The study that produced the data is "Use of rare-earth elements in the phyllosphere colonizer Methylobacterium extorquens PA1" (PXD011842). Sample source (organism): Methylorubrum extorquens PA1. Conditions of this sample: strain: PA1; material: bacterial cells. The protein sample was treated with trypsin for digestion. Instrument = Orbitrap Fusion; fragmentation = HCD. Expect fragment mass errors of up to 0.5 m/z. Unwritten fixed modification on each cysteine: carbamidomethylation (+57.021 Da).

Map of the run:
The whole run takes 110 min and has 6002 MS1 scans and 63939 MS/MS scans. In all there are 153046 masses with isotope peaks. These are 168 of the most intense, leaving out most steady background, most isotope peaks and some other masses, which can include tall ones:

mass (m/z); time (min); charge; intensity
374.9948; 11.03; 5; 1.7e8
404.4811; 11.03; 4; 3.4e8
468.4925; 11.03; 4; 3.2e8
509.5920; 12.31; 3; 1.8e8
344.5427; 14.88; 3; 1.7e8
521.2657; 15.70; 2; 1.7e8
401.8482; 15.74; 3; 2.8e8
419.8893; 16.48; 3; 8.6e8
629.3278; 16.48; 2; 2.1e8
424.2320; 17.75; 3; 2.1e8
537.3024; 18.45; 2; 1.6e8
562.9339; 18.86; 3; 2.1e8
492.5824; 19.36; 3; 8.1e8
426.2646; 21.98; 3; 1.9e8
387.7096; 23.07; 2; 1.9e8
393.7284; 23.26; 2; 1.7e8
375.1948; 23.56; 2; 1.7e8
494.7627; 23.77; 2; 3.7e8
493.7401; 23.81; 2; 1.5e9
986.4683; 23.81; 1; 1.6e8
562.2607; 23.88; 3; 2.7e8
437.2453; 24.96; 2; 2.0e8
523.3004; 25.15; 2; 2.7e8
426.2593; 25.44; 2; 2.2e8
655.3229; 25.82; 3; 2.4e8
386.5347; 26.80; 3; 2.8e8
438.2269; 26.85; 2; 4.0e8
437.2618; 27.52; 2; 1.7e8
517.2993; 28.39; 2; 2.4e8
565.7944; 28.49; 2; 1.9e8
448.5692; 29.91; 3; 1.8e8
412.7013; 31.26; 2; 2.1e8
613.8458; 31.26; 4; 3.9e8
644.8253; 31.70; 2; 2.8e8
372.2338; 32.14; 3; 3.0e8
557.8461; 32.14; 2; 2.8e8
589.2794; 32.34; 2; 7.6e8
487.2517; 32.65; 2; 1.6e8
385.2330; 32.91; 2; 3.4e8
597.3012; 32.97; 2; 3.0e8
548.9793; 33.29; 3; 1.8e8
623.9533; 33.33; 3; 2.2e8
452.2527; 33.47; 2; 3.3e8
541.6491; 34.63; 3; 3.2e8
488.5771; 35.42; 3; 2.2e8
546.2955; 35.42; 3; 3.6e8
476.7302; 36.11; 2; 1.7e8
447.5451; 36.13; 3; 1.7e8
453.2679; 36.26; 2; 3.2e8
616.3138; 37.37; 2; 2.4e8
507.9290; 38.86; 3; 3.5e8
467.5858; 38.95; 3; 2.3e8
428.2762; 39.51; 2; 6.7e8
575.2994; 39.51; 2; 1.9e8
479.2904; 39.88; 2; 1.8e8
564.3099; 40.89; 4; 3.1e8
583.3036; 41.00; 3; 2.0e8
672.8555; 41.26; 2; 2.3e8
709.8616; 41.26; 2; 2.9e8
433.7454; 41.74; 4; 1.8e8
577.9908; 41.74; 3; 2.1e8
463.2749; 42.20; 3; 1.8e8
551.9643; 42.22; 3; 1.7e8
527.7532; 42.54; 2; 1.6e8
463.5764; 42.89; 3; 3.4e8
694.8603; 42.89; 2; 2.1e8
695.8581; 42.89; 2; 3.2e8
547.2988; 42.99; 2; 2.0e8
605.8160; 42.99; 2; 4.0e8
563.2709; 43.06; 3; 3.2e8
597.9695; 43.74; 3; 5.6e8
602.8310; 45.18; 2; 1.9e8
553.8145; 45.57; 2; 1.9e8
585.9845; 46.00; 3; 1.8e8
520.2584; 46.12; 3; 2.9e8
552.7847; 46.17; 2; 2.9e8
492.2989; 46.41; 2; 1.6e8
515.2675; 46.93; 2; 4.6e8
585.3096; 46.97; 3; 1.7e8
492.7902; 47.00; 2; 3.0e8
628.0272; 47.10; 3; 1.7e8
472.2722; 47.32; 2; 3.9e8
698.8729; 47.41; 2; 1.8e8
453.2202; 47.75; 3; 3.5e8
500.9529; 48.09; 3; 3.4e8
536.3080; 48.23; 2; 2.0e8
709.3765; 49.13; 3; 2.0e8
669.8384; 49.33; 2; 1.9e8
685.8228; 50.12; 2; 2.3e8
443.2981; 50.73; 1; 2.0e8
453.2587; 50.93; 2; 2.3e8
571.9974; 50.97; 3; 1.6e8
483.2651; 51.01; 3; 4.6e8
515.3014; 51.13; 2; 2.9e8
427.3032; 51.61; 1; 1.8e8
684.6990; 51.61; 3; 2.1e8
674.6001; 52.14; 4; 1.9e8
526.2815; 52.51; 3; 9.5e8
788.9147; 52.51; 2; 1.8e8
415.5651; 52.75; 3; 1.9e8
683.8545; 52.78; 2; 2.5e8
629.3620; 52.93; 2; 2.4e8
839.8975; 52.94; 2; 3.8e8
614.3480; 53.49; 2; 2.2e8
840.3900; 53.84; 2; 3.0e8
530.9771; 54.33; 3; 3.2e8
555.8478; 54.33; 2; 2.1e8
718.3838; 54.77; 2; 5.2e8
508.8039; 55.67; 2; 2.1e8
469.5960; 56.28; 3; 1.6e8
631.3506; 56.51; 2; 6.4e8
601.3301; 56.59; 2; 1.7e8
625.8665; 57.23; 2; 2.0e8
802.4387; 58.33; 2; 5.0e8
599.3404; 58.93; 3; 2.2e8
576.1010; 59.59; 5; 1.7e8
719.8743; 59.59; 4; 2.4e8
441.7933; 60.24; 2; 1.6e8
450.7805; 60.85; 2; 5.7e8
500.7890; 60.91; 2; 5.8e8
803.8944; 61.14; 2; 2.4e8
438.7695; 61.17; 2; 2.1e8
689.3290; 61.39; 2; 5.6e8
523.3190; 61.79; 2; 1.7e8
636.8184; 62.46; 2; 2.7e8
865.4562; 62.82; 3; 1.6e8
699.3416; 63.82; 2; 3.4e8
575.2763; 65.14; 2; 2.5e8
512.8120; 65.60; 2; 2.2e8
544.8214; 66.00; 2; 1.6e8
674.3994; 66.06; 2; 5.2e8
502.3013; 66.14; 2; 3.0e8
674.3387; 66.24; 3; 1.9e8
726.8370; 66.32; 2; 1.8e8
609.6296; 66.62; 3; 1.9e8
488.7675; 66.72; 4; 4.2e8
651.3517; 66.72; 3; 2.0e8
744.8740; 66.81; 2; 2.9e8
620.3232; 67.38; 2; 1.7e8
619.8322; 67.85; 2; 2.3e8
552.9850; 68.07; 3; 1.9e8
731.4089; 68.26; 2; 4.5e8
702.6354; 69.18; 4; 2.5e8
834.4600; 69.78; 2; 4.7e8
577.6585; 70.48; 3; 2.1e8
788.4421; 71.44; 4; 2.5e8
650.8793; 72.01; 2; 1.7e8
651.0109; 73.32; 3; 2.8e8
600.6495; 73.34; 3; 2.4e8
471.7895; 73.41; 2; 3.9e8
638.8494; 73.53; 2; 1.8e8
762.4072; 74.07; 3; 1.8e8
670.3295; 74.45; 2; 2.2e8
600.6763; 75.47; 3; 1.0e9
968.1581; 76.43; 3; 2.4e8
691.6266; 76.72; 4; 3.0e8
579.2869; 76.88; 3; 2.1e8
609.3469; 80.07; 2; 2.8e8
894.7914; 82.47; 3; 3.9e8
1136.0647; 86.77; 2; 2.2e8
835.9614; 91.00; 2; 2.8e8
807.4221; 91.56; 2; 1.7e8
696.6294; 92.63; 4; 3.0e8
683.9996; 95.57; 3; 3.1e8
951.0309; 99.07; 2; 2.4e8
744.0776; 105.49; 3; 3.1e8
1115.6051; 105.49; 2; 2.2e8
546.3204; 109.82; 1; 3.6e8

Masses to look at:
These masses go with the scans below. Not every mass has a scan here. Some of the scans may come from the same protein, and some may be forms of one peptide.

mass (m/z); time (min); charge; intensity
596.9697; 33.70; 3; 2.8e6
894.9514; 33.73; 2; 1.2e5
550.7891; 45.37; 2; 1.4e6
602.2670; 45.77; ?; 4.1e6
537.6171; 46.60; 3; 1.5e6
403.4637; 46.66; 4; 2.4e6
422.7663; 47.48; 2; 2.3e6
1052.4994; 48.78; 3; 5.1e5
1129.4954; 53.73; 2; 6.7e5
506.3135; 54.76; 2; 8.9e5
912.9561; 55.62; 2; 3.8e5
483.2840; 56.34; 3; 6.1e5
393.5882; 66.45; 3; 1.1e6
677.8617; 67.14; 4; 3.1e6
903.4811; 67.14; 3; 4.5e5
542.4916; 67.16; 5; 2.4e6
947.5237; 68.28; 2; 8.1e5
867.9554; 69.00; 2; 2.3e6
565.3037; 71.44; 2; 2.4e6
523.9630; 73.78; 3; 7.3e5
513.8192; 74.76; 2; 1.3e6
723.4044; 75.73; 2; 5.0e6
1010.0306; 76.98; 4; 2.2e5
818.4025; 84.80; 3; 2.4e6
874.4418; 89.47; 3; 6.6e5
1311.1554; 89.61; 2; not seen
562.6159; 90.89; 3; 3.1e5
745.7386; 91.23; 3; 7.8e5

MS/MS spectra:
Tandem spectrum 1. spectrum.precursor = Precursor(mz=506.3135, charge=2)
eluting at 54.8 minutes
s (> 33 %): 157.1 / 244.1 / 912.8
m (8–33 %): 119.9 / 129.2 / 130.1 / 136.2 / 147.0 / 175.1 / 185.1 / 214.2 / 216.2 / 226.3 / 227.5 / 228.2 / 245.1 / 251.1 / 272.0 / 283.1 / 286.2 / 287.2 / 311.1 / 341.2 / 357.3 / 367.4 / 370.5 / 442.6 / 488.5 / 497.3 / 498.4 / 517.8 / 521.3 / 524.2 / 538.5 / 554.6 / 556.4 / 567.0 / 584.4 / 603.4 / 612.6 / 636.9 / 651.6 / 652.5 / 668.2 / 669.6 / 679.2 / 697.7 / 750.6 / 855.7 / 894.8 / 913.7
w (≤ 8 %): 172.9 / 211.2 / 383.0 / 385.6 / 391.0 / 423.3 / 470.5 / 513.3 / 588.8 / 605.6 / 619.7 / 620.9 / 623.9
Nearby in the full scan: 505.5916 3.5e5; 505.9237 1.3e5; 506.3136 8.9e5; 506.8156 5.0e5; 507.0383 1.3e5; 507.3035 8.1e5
Top hit: VGGTINLIPK
Certainty: 99%
Protein: TonB-dependent receptor (BK022_09520, A0A1S1P6B5, Methylorubrum extorquens)
Interpreted peaks: 244.1 [y2]; 157.1 [b2]; 912.8 [y9]; 129.2 [a2 or y1-H2O]; 697.7 [y6]; 226.3 [y2-H2O]; 147.0 [y1]; 584.4 [y5]; 750.6 [b8-H2O]; 855.7 [y8]; 214.2 [b3]; 357.3 [y3]; 287.2 [a4]; 913.7 [y9 iso1]; 524.2 [b6-H2O]; 497.3 [prec-H2O++]; 470.5 [y4]; 391.0 [y7-H2O++]

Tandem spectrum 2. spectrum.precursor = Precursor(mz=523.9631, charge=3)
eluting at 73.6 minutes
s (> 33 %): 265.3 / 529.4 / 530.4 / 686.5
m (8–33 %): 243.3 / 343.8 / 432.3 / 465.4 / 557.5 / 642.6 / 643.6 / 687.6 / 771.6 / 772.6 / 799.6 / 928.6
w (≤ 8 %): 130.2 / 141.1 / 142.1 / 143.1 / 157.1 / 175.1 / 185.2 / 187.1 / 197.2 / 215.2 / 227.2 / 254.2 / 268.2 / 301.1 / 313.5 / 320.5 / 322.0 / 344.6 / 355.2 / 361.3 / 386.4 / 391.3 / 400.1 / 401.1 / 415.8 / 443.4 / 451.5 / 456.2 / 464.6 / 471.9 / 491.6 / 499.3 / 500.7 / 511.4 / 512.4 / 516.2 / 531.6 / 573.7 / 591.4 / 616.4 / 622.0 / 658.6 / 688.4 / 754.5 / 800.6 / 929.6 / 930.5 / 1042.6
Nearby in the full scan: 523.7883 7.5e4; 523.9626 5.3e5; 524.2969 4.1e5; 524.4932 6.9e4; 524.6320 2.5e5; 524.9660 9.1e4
Top hit: RVGPFEIELPAVSR
Certainty: 99%
Protein: Lipid-A-disaccharide synthase (lpxB, A0AAX3WGX4, Methylorubrum extorquens)
Interpreted peaks: 529.4 [y5]; 265.3 [y5++]; 686.5 [b6]; 530.4 [y5 iso1]; 928.6 [b8]; 687.6 [b6 iso1]; 642.6 [y6]; 799.6 [b7]; 343.8 [b6++]; 771.6 [y7]; 432.3 [y4]; 557.5 [b5]; 361.3 [y3]; 386.4 [y7++]; 929.6 [b8 iso1]; 800.6 [b7 iso1]; 754.5 [y7-NH3]; 511.4 [y5-H2O]

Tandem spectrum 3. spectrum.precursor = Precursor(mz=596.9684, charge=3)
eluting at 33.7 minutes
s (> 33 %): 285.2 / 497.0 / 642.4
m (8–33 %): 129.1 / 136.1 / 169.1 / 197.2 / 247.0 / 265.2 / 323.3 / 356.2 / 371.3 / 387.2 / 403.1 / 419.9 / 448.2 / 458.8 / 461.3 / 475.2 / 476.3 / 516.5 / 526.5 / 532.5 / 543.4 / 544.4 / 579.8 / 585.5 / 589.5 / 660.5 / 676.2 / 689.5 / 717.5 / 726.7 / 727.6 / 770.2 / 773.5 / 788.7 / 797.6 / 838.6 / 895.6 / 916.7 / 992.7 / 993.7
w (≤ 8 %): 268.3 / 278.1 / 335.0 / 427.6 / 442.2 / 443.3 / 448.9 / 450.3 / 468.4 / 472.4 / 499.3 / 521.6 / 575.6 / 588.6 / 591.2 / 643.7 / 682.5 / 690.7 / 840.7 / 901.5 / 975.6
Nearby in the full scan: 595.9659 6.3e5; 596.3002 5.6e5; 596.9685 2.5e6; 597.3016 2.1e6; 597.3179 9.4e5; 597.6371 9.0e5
Top hit: FHAAVEAAPGPVVAHCR
Certainty: 99%
Protein: Beta-lactamase hydrolase-like protein phosphatase-like domain-containing protein (TK0001_4868, A0A2N9AVV8, Methylorubrum extorquens)
Interpreted peaks: 497.0 [y9++]; 285.2 [b2]; 642.4 [y5]; 797.6 [b8]; 419.9 [y7++]; 356.2 [b3]; 543.4 [y4]; 992.7 [y9]; 371.3 [y6++]; 717.5 [y14++]; 532.5 [y10++]; 993.7 [y9 iso1]; 838.6 [y7]; 544.4 [y4 iso1]; 448.2 [b9++ or y8++]; 526.5 [b5]; 895.6 [y8]; 427.6 [b4]; 472.4 [y3]; 591.2 [prec-H2O+++]; 975.6 [y9-NH3]

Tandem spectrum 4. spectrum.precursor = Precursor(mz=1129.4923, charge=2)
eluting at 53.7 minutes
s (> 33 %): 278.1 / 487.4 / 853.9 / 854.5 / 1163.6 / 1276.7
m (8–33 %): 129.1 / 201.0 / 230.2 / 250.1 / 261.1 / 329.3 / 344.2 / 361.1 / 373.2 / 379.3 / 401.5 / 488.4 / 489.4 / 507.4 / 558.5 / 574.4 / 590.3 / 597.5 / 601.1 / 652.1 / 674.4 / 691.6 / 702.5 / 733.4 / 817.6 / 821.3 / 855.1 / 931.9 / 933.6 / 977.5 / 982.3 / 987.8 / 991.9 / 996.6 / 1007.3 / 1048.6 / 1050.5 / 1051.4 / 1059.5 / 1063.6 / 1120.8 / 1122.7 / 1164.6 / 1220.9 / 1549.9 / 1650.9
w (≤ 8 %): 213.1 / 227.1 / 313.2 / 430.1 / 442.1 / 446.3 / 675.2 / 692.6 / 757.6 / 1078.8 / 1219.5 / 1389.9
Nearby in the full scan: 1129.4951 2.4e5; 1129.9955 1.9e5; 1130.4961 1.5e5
Top hit: NYTQTTCLIDSCDGAAGTGPR
Certainty: 99%
Protein: Outer membrane protein beta-barrel domain-containing protein (TK0001_0351, A0A2N9AHY4, Methylorubrum extorquens)
Interpreted peaks: 487.4 [y5]; 1163.6 [y12]; 1276.7 [y13]; 278.1 [b2]; 558.5 [y6]; 379.3 [b3]; 329.3 [y3]; 590.3 [b5-H2O]; 361.1 [b3-H2O]; 1164.6 [y12 iso1]; 250.1 [a2]; 261.1 [b2-NH3]; 488.4 [y5 iso1]; 1120.8 [prec-H2O++]; 1048.6 [y11]; 1063.6 [y20-H2O++]; 1549.9 [y15]; 1650.9 [y16]; 507.4 [b4]; 1389.9 [y14]; 1078.8 [b9-NH3]

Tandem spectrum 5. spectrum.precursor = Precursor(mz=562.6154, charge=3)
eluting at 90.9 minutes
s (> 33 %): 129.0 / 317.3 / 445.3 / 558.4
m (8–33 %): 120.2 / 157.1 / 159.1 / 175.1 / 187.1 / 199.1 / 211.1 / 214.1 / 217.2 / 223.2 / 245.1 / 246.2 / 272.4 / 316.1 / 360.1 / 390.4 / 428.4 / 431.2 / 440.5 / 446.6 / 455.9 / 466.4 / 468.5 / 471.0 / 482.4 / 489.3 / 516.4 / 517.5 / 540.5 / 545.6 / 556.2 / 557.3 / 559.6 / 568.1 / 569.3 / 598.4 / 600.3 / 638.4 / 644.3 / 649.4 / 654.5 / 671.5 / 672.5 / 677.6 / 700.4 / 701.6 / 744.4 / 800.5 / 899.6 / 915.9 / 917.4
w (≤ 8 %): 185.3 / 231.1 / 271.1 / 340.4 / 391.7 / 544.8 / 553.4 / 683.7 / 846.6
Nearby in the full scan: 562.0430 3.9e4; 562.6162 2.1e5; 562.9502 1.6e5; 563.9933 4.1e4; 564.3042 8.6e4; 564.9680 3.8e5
Top hit: GVDDEALADELLQAAR
Certainty: 99%
Protein: TetR family transcriptional regulator (BK022_16135, A0A1S1P5H9, Methylorubrum extorquens)
Interpreted peaks: 445.3 [y4]; 558.4 [y5]; 129.0 [a2]; 317.3 [y3]; 671.5 [y6]; 175.1 [y1]; 157.1 [b2 or y1-H2O]; 246.2 [y2]; 800.5 [y7]; 700.4 [b7]; 672.5 [y6 iso1]; 516.4 [b5]; 559.6 [y5 iso1]; 223.2 [y4++]; 654.5 [y6-NH3]; 569.3 [b6-H2O]

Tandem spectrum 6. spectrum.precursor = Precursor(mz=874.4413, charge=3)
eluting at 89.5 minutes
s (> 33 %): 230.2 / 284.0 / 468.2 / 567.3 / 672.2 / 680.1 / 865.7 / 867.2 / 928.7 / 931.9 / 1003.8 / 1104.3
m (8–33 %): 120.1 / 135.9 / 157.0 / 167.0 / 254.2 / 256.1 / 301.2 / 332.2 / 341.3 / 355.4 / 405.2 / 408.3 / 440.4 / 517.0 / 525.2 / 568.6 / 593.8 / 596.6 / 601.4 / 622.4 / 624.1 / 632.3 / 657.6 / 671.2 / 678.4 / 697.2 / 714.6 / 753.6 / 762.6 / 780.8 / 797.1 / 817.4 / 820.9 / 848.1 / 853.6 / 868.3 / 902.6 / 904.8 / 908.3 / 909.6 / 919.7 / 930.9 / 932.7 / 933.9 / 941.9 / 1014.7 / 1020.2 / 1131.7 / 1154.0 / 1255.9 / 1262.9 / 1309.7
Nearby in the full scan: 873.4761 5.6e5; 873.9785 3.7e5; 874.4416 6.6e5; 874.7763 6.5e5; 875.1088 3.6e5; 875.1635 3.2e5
Top hit: APDALVLSPGPCTPNEAGICLDVVR
Certainty: 90%
Protein: Aminodeoxychorismate/anthranilate synthase component II (KEC54_26710, A0AAX3WH25, Methylorubrum extorquens)
Interpreted peaks: 284.0 [b3]; 672.2 [y12++]; 680.1 [b14-H2O++]; 567.3 [b6]; 468.2 [b5]; 256.1 [a3 or y2-H2O]; 601.4 [y5]; 301.2 [y5++]; 930.9 [b19++]

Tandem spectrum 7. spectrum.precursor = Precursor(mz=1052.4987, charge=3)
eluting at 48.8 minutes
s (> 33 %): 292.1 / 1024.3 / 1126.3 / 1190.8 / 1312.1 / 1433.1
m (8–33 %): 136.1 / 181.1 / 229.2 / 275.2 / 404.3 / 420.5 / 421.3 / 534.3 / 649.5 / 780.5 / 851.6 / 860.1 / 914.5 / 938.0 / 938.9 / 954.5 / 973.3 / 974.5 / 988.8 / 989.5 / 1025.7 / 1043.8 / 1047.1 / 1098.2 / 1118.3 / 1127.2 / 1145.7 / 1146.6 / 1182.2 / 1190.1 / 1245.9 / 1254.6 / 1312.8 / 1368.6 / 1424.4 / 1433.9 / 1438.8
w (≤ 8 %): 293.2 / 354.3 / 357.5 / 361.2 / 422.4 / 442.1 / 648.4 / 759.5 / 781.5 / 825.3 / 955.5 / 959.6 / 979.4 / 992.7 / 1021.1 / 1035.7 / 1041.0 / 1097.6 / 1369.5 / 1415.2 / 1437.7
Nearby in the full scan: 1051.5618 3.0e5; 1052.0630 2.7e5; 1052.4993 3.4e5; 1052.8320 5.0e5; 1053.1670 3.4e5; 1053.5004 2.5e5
Top hit: YQEIDQQGFATRPGPTQGQVTSNYQEGR
Certainty: 99%
Protein: TonB-dependent receptor (BK022_09520, A0A1S1P6B5, Methylorubrum extorquens)
Interpreted peaks: 1126.3 [y21++]; 1312.1 [y24++]; 1433.1 [y26++]; 1024.3 [y19++]; 292.1 [b2]; 421.3 [b3]; 1368.6 [y25++]; 136.1 [immonium Y]; 860.1 [y16++]; 1190.1 [y22++]; 988.8 [y18++]; 938.0 [y17++]; 954.5 [y8]; 649.5 [b5]; 534.3 [b4]; 275.2 [b2-NH3]; 404.3 [b3-NH3]; 955.5 [y8 iso1]; 759.5 [b6-H2O]; 361.2 [y3]; 1437.7 [b12]; 422.4 [b3 iso1]; 959.6 [b17++]; 1097.6 [y20++]; 1035.7 [y9-H2O]

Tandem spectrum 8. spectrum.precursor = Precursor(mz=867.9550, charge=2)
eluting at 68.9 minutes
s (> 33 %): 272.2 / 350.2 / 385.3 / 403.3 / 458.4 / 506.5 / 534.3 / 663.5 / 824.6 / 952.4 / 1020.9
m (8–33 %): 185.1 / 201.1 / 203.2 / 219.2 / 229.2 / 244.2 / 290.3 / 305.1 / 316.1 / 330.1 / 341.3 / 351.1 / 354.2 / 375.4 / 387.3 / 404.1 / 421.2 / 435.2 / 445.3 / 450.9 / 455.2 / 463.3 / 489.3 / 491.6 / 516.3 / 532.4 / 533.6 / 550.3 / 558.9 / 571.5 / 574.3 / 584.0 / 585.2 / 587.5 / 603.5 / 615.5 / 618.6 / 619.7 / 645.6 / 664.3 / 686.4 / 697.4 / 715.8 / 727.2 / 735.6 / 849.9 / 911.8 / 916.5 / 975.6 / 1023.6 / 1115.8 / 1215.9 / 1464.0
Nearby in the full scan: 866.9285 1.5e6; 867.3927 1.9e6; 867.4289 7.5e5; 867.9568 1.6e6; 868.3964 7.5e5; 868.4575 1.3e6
Top hit: LGADTQEPVPINLDPR
Certainty: 90%
Protein: Chemotaxis protein CheW (cheW, A0A1P8QWC3, Methylorubrum extorquens)
Interpreted peaks: 272.2 [y2]; 1020.9 [y9]; 824.6 [y7]; 458.4 [b5]; 911.8 [b9]; 697.4 [b7-H2O]; 387.3 [y3]; 1464.0 [b14]

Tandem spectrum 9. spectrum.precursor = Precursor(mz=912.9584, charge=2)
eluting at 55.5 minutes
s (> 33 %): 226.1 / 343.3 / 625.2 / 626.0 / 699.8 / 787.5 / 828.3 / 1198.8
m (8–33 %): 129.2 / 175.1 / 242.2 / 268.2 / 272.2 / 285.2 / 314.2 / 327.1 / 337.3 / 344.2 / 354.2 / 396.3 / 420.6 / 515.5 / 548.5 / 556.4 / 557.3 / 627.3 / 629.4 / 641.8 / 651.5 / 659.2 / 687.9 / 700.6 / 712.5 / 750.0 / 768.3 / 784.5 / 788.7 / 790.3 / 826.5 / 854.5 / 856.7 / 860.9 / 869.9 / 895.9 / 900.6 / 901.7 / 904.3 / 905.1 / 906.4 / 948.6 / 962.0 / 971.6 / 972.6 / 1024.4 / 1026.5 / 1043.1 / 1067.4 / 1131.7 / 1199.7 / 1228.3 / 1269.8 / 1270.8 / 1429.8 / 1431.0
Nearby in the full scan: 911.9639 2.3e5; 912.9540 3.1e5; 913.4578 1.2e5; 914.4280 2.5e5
Top hit: LGPQCAGGLALSANGDPAR
Certainty: 99%
Protein: Molybdenum cofactor guanylyltransferase (mobA, A0A2N9AJ01, Methylorubrum extorquens)
Interpreted peaks: 828.3 [y17++]; 343.3 [y3]; 1198.8 [y13]; 787.5 [y8]; 971.6 [y10]; 900.6 [y9]; 515.5 [y5]; 856.7 [y18++]; 1199.7 [y13 iso1]; 396.3 [b4]; 854.5 [b9]; 972.6 [y10 iso1]; 901.7 [y9 iso1]; 1429.8 [y15]; 627.3 [b6]; 629.4 [y6]; 904.3 [prec-H2O++]; 556.4 [b5]; 1269.8 [y14]; 175.1 [y1]; 268.2 [b3]

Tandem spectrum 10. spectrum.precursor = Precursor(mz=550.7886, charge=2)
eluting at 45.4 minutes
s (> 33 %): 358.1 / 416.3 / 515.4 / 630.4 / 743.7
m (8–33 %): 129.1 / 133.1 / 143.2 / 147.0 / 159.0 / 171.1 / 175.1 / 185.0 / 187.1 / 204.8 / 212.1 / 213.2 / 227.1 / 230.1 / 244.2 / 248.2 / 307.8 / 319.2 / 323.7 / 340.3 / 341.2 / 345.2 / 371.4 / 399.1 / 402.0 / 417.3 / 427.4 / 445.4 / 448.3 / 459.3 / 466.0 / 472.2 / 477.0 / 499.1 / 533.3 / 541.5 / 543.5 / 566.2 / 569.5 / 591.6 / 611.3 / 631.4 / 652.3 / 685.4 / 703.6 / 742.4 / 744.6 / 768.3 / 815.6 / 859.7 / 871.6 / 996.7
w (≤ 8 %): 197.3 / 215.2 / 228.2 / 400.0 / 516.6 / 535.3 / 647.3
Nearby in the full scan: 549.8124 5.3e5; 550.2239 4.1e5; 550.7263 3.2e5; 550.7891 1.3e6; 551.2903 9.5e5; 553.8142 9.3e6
Top hit: NDQIDVAGIR
Certainty: 99%
Protein: Aminodeoxychorismate/anthranilate synthase component II (KEC54_26710, A0AAX3WH25, Methylorubrum extorquens)
Interpreted peaks: 630.4 [y6]; 416.3 [y4]; 358.1 [b3]; 743.7 [y7]; 515.4 [y5]; 427.4 [y8-H2O++]; 230.1 [b2]; 345.2 [y3]; 213.2 [b2-NH3]; 341.2 [b3-NH3]; 871.6 [y8]; 631.4 [y6 iso1]; 175.1 [y1]; 685.4 [b6]; 417.3 [y4 iso1]; 744.6 [y7 iso1]; 212.1 [b2-H2O]; 516.6 [y5 iso1]

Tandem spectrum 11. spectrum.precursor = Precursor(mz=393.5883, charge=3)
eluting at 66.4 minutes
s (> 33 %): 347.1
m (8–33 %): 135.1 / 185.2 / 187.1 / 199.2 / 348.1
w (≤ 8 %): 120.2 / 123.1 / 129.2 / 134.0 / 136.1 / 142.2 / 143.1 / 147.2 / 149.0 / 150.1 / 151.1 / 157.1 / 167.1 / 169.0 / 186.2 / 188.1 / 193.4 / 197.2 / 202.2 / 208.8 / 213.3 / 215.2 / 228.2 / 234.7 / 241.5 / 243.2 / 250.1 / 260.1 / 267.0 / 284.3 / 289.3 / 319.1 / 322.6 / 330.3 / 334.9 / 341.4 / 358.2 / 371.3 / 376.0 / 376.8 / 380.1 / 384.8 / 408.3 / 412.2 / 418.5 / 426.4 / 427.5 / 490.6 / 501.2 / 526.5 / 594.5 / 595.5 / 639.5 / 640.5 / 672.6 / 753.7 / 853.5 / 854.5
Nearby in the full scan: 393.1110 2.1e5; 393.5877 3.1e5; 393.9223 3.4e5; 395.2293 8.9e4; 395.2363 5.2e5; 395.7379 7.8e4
Top hit: unidentified

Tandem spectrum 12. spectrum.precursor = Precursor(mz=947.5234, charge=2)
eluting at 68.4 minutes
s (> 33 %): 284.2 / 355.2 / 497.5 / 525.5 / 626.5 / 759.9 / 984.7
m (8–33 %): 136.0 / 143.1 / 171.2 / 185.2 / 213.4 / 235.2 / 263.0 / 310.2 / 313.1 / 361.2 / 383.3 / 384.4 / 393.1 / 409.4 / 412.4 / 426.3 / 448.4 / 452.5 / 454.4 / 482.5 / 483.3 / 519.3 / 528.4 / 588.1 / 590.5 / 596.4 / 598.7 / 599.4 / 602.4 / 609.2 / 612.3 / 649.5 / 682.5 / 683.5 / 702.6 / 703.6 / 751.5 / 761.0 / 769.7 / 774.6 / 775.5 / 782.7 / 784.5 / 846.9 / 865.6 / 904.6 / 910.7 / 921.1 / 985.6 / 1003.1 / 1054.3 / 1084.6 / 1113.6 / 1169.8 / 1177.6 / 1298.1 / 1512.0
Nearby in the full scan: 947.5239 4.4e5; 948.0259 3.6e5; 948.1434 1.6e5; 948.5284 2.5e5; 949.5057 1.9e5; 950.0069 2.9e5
Top hit: LVAVAAAEGQPIALAASGER
Certainty: 99%
Protein: Molybdenum cofactor guanylyltransferase (mobA, A0A2N9AJ01, Methylorubrum extorquens)
Interpreted peaks: 984.7 [y10]; 284.2 [b3]; 497.5 [a6]; 525.5 [b6]; 590.5 [y6]; 213.4 [b2]; 448.4 [y4]; 519.3 [y5]; 1169.8 [y12]; 782.7 [b9]; 774.6 [y8]; 910.7 [b10]; 596.4 [b7]; 454.4 [b5]; 985.6 [y10 iso1]; 703.6 [y7]; 1512.0 [y16]; 383.3 [b4]; 775.5 [y8 iso1]; 361.2 [y3]; 185.2 [a2]

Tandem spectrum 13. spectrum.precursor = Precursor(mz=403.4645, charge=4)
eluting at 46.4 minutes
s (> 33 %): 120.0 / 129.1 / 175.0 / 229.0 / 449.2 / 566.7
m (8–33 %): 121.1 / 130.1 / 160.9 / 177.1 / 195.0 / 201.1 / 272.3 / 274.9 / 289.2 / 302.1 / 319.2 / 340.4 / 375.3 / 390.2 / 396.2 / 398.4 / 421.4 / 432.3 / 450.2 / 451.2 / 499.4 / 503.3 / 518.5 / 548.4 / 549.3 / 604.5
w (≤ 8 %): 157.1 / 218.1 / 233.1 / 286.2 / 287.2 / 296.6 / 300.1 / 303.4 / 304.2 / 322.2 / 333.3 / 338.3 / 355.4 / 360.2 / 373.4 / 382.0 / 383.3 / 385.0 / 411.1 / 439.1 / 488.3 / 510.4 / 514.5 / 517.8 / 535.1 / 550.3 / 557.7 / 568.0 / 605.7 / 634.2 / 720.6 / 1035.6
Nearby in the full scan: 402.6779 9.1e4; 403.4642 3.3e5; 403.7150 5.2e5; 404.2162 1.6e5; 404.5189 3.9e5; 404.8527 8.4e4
Top hit: FGFKPPSDMTISKR
Certainty: 99%
Protein: Uncharacterized protein (KEC54_11315, A0A2N9ATB1, Methylorubrum extorquens)
Interpreted peaks: 120.0 [immonium F]; 566.7 [y10++]; 175.0 [y1]; 390.2 [y3]; 289.2 [b5++]; 503.3 [y4]; 177.1 [a2]; 604.5 [y5]; 157.1 [y1-H2O]; 517.8 [y9++]; 286.2 [y2-NH3]

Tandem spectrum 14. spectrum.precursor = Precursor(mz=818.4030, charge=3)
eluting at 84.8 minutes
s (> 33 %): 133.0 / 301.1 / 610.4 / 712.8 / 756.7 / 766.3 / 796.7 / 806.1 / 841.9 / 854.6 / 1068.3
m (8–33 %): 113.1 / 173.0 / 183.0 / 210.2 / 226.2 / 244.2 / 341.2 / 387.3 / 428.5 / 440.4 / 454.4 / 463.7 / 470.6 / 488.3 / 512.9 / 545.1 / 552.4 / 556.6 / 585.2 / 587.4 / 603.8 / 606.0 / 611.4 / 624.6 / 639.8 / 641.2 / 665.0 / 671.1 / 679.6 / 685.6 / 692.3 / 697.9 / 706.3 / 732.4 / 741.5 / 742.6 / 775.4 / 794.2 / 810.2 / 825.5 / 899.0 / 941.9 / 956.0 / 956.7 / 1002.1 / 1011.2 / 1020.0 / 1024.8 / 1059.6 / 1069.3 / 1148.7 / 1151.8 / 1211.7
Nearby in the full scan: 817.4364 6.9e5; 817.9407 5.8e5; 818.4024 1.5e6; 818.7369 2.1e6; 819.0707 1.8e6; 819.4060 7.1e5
Top hit: ASCPQDLAVTAEADGLIMGLQHR
Certainty: 99%
Protein: Aminodeoxychorismate/anthranilate synthase component II (KEC54_26710, A0AAX3WH25, Methylorubrum extorquens)
Interpreted peaks: 301.1 [b3-H2O]; 1068.3 [y20++]; 712.8 [y20+++]; 806.1 [y15++]; 841.9 [y16++]; 854.6 [y7]; 756.7 [y14++]; 610.4 [y5]; 512.9 [y9++]; 741.5 [y6]; 1024.8 [y9]; 440.4 [y3]; 706.3 [y13++ or b14-H2O++]; 825.5 [b8-H2O]; 606.0 [y11++]; 1020.0 [y19++]

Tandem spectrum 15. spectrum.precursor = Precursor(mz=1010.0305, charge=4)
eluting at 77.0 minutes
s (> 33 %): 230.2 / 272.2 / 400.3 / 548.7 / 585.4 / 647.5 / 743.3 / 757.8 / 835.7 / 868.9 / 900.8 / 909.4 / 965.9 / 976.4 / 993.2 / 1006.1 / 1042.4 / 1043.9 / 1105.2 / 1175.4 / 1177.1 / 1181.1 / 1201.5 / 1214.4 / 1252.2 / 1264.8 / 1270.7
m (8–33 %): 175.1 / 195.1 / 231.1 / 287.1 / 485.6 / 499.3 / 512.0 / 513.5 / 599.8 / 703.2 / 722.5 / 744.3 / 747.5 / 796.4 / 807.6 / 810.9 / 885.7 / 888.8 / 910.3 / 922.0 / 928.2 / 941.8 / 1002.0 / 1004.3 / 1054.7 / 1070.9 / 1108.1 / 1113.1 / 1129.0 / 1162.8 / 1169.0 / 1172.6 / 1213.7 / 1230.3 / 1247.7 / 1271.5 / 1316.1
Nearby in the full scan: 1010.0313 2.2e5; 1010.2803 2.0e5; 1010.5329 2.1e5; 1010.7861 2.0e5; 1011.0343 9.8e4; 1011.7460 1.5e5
Top hit: TQGLVVQTREPVTLDGGAEGVLFTGELTPADGQGTPAARK
Certainty: 90%
Protein: Uncharacterized protein (KEC54_11315, A0A2N9ATB1, Methylorubrum extorquens)
Interpreted peaks: 230.2 [b2]; 1043.9 [y21++]; 835.7 [y17++]; 400.3 [b4]; 1108.1 [y22++]; 499.3 [b5]; 885.7 [y9]; 1054.7 [b21++]; 287.1 [b3]

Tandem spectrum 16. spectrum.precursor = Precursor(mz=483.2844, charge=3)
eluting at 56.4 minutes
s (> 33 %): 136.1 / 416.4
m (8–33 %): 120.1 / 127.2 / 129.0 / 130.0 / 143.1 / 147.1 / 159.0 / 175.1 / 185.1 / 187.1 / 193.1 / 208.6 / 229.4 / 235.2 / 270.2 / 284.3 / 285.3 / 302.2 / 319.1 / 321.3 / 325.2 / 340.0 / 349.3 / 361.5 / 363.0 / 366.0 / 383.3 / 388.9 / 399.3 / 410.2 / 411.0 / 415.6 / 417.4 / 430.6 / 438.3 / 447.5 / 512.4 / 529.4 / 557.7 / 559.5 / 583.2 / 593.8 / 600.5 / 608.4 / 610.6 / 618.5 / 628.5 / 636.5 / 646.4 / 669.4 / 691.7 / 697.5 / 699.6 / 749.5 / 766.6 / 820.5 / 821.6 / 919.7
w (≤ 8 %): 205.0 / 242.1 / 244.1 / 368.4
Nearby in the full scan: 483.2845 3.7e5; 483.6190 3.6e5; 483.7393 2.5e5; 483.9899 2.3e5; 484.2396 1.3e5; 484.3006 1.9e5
Top hit: EGRPPVLAVLPGSR
Certainty: 99%
Protein: Lipid-A-disaccharide synthase (lpxB, A0AAX3WGX4, Methylorubrum extorquens)
Interpreted peaks: 416.4 [y4]; 529.4 [y5]; 411.0 [b8++]; 820.5 [b8]; 417.4 [y4 iso1]; 319.1 [y3 or b6++]; 919.7 [b9]; 175.1 [y1]; 749.5 [b7]; 699.6 [y7]; 628.5 [y6]; 636.5 [b6]; 187.1 [b2]; 821.6 [b8 iso1]; 512.4 [y5-NH3]; 302.2 [y3-NH3]; 325.2 [b3-H2O]; 244.1 [y2-H2O]

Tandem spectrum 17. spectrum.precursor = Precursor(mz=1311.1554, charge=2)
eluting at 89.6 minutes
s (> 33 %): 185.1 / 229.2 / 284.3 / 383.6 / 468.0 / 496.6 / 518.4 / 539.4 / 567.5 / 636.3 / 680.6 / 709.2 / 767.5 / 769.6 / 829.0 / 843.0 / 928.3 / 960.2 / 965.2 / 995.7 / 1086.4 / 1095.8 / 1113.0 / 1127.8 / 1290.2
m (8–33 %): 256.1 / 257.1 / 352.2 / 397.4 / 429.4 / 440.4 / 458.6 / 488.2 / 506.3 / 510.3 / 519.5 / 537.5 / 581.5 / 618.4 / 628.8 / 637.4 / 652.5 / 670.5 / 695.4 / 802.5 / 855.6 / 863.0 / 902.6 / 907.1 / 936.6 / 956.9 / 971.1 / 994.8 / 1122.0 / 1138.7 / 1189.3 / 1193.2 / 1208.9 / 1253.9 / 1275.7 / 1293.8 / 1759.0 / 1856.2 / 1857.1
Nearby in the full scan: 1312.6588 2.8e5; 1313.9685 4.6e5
Top hit: APDALVLSPGPCTPNEAGICLDVVR
Certainty: 90%
Protein: Aminodeoxychorismate/anthranilate synthase component II (KEC54_26710, A0AAX3WH25, Methylorubrum extorquens)
Interpreted peaks: 680.6 [b7]; 928.3 [y17++]; 284.3 [b3]; 767.5 [b8]; 567.5 [b6]; 539.4 [a6]; 440.4 [a5]; 1275.7 [y24++]; 802.5 [y14++]; 652.5 [a7]

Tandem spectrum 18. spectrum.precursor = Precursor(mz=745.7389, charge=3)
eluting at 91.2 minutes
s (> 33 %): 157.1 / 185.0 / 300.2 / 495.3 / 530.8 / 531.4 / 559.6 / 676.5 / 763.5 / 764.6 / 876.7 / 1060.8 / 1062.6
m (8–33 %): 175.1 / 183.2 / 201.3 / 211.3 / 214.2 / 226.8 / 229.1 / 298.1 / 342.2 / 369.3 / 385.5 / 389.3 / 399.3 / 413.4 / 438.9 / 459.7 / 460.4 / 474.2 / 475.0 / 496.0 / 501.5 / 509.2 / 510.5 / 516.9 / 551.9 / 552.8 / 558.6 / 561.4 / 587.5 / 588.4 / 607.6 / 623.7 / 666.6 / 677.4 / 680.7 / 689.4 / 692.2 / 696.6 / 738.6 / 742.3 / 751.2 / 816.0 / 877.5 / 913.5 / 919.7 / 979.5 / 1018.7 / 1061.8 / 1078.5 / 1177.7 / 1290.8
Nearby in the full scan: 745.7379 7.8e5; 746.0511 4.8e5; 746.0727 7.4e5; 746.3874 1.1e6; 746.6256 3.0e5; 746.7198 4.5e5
Top hit: LGPDHTLALAALGEISDTALTR
Certainty: 99%
Protein: 7-cyano-7-deazaguanine synthase (queC, A9W222, Methylorubrum extorquens)
Interpreted peaks: 530.8 [b11++]; 763.5 [y7]; 495.3 [b10++]; 876.7 [y8]; 764.6 [y7 iso1]; 676.5 [y6]; 1062.6 [y10]; 1060.8 [b11]; 389.3 [y3]; 587.5 [b12++]; 680.7 [b14++]; 561.4 [y5]; 175.1 [y1]; 438.9 [y8++]; 460.4 [y4]; 877.5 [y8 iso1]; 689.4 [y20+++]; 677.4 [y6 iso1]

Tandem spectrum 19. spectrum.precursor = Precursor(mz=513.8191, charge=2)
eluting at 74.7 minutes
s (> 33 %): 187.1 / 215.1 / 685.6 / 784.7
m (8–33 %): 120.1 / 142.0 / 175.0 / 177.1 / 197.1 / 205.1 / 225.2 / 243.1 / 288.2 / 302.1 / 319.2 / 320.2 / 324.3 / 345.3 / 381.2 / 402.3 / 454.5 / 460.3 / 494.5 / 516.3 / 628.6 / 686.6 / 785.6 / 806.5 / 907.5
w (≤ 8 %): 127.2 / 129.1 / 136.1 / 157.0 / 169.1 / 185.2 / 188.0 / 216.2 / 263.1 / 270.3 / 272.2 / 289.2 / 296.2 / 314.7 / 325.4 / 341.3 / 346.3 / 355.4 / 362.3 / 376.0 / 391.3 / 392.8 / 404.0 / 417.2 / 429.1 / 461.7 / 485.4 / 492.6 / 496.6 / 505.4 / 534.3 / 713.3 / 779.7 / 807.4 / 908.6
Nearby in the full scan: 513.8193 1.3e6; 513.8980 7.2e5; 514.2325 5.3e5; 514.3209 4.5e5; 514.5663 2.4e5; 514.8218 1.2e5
Top hit: EIVGLLNLR
Certainty: 99%
Protein: Chemotaxis protein CheW (cheW, A0A1P8QWC3, Methylorubrum extorquens)
Interpreted peaks: 685.6 [y6]; 215.1 [a2]; 784.7 [y7]; 686.6 [y6 iso1]; 243.1 [b2]; 402.3 [y3]; 381.2 [b4-H2O]; 628.6 [y5]; 324.3 [b3-H2O]; 175.0 [y1]; 785.6 [y7 iso1]; 288.2 [y2]; 225.2 [b2-H2O]; 494.5 [b5-H2O]; 392.8 [y7++]; 314.7 [y5++]; 270.3 [y2-H2O]

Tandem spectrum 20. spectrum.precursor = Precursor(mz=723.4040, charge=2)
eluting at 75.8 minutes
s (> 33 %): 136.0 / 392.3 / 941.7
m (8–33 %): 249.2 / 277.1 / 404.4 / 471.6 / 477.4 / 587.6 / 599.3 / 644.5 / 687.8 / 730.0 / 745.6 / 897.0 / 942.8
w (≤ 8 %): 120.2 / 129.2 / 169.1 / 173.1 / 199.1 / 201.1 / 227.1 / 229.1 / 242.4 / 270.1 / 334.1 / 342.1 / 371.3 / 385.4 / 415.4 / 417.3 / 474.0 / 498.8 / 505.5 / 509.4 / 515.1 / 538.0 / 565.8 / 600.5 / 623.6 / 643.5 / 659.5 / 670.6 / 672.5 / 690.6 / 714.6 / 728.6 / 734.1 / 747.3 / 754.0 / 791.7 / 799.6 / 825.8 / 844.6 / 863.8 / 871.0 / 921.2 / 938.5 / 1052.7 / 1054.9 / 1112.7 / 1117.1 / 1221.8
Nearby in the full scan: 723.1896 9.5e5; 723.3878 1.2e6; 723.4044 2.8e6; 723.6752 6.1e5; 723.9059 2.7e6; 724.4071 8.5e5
Top hit: YLDLPVTGPTLTR
Certainty: 99%
Protein: Beta-lactamase hydrolase-like protein phosphatase-like domain-containing protein (TK0001_4868, A0A2N9AVV8, Methylorubrum extorquens)
Interpreted peaks: 392.3 [b3]; 941.7 [y9]; 249.2 [a2]; 277.1 [b2]; 644.5 [y6]; 942.8 [y9 iso1]; 587.6 [y5]; 471.6 [y9++]; 745.6 [y7]; 477.4 [a4]; 1054.9 [y10]; 371.3 [y3-H2O]; 505.5 [b4]; 714.6 [prec-H2O++]; 728.6 [y7-NH3]; 844.6 [y8]

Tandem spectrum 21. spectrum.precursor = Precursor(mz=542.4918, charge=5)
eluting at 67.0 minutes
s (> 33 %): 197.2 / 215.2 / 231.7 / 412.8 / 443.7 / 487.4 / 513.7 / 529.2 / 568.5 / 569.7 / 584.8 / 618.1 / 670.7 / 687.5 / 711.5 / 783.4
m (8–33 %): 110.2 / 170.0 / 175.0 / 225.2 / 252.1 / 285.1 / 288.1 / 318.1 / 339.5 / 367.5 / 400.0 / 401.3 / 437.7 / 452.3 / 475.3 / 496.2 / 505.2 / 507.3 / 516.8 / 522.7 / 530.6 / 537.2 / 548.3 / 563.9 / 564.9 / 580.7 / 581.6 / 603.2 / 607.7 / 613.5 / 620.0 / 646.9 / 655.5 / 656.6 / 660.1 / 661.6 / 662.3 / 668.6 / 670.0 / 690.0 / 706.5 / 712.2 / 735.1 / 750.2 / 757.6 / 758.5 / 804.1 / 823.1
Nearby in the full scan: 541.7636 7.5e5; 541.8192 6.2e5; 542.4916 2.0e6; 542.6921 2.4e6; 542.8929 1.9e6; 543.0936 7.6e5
Top hit: ELPVHGVQFHPESILSNHGTQILR
Certainty: 99%
Protein: Aminodeoxychorismate/anthranilate synthase component II (KEC54_26710, A0AAX3WH25, Methylorubrum extorquens)
Interpreted peaks: 215.2 [a2]; 412.8 [y7++]; 687.5 [y6]; 529.2 [y4]; 110.2 [immonium H]; 401.3 [y3]; 175.0 [y1]; 670.0 [y12++]; 288.1 [y2]

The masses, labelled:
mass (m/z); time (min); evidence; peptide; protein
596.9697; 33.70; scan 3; FHAAVEAAPGPVVAHCR; Beta-lactamase hydrolase-like protein phosphatase-like domain-containing protein (A0A2N9AVV8)
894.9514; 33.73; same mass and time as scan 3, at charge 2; FHAAVEAAPGPVVAHCR; Beta-lactamase hydrolase-like protein phosphatase-like domain-containing protein (A0A2N9AVV8)
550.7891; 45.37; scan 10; NDQIDVAGIR; Aminodeoxychorismate/anthranilate synthase component II (A0AAX3WH25)
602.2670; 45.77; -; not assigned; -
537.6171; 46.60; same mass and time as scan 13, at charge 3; FGFKPPSDMTISKR; Uncharacterized protein (A0A2N9ATB1)
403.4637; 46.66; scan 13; FGFKPPSDMTISKR; Uncharacterized protein (A0A2N9ATB1)
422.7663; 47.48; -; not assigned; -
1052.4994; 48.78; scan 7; YQEIDQQGFATRPGPTQGQVTSNYQEGR; TonB-dependent receptor (A0A1S1P6B5)
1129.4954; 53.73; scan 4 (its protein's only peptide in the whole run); NYTQTTCLIDSCDGAAGTGPR; Outer membrane protein beta-barrel domain-containing protein (A0A2N9AHY4) (rests on one peptide)
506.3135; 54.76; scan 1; VGGTINLIPK; TonB-dependent receptor (A0A1S1P6B5)
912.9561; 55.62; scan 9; LGPQCAGGLALSANGDPAR; mobA
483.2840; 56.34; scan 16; EGRPPVLAVLPGSR; lpxB
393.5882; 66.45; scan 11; not assigned; -
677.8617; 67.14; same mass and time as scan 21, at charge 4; ELPVHGVQFHPESILSNHGTQILR; Aminodeoxychorismate/anthranilate synthase component II (A0AAX3WH25)
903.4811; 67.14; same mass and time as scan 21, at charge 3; ELPVHGVQFHPESILSNHGTQILR; Aminodeoxychorismate/anthranilate synthase component II (A0AAX3WH25)
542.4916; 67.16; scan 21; ELPVHGVQFHPESILSNHGTQILR; Aminodeoxychorismate/anthranilate synthase component II (A0AAX3WH25)
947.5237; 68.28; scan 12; LVAVAAAEGQPIALAASGER; mobA
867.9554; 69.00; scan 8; LGADTQEPVPINLDPR; cheW
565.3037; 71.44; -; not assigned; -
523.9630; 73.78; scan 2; RVGPFEIELPAVSR; lpxB
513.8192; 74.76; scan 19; EIVGLLNLR; cheW
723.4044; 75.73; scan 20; YLDLPVTGPTLTR; Beta-lactamase hydrolase-like protein phosphatase-like domain-containing protein (A0A2N9AVV8)
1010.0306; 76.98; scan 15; TQGLVVQTREPVTLDGGAEGVLFTGELTPADGQGTPAARK; Uncharacterized protein (A0A2N9ATB1)
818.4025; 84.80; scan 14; ASCPQDLAVTAEADGLIMGLQHR; Aminodeoxychorismate/anthranilate synthase component II (A0AAX3WH25)
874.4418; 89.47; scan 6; APDALVLSPGPCTPNEAGICLDVVR; Aminodeoxychorismate/anthranilate synthase component II (A0AAX3WH25)
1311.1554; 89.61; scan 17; APDALVLSPGPCTPNEAGICLDVVR; Aminodeoxychorismate/anthranilate synthase component II (A0AAX3WH25)
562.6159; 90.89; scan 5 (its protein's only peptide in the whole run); GVDDEALADELLQAAR; TetR family transcriptional regulator (A0A1S1P5H9) (rests on one peptide)
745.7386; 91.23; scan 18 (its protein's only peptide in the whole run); LGPDHTLALAALGEISDTALTR; queC (rests on one peptide)

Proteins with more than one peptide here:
- Scans 1 and 7: 2 peptides of TonB-dependent receptor (BK022_09520, A0A1S1P6B5, Methylorubrum extorquens). These scans cover residues 282-291 and 573-600 of its 840 residues.
- Scans 2 and 16: 2 peptides of Lipid-A-disaccharide synthase (lpxB, A0AAX3WGX4, Methylorubrum extorquens). These scans cover residues 187-200 and 221-234 of its 386 residues.
- Scans 3 and 20: 2 peptides of Beta-lactamase hydrolase-like protein phosphatase-like domain-containing protein (TK0001_4868, A0A2N9AVV8, Methylorubrum extorquens). These scans cover residues 64-76 and 82-98 of its 145 residues.
- Scans 6, 10, 14, 17 and 21: 4 peptides of Aminodeoxychorismate/anthranilate synthase component II (KEC54_26710, A0AAX3WH25, Methylorubrum extorquens). These scans cover residues 33-42, 45-69 and 137-183 of its 200 residues.
- Scans 8 and 19: 2 peptides of Chemotaxis protein CheW (cheW, A0A1P8QWC3, Methylorubrum extorquens). These scans cover residues 51-59 and 108-123 of its 159 residues.
- Scans 9 and 12: 2 peptides of Molybdenum cofactor guanylyltransferase (mobA, A0A2N9AJ01, Methylorubrum extorquens). These scans cover residues 51-69 and 126-145 of its 214 residues.
- Scans 13 and 15: 2 peptides of Uncharacterized protein (KEC54_11315, A0A2N9ATB1, Methylorubrum extorquens). These scans cover residues 44-57 and 94-133 of its 327 residues.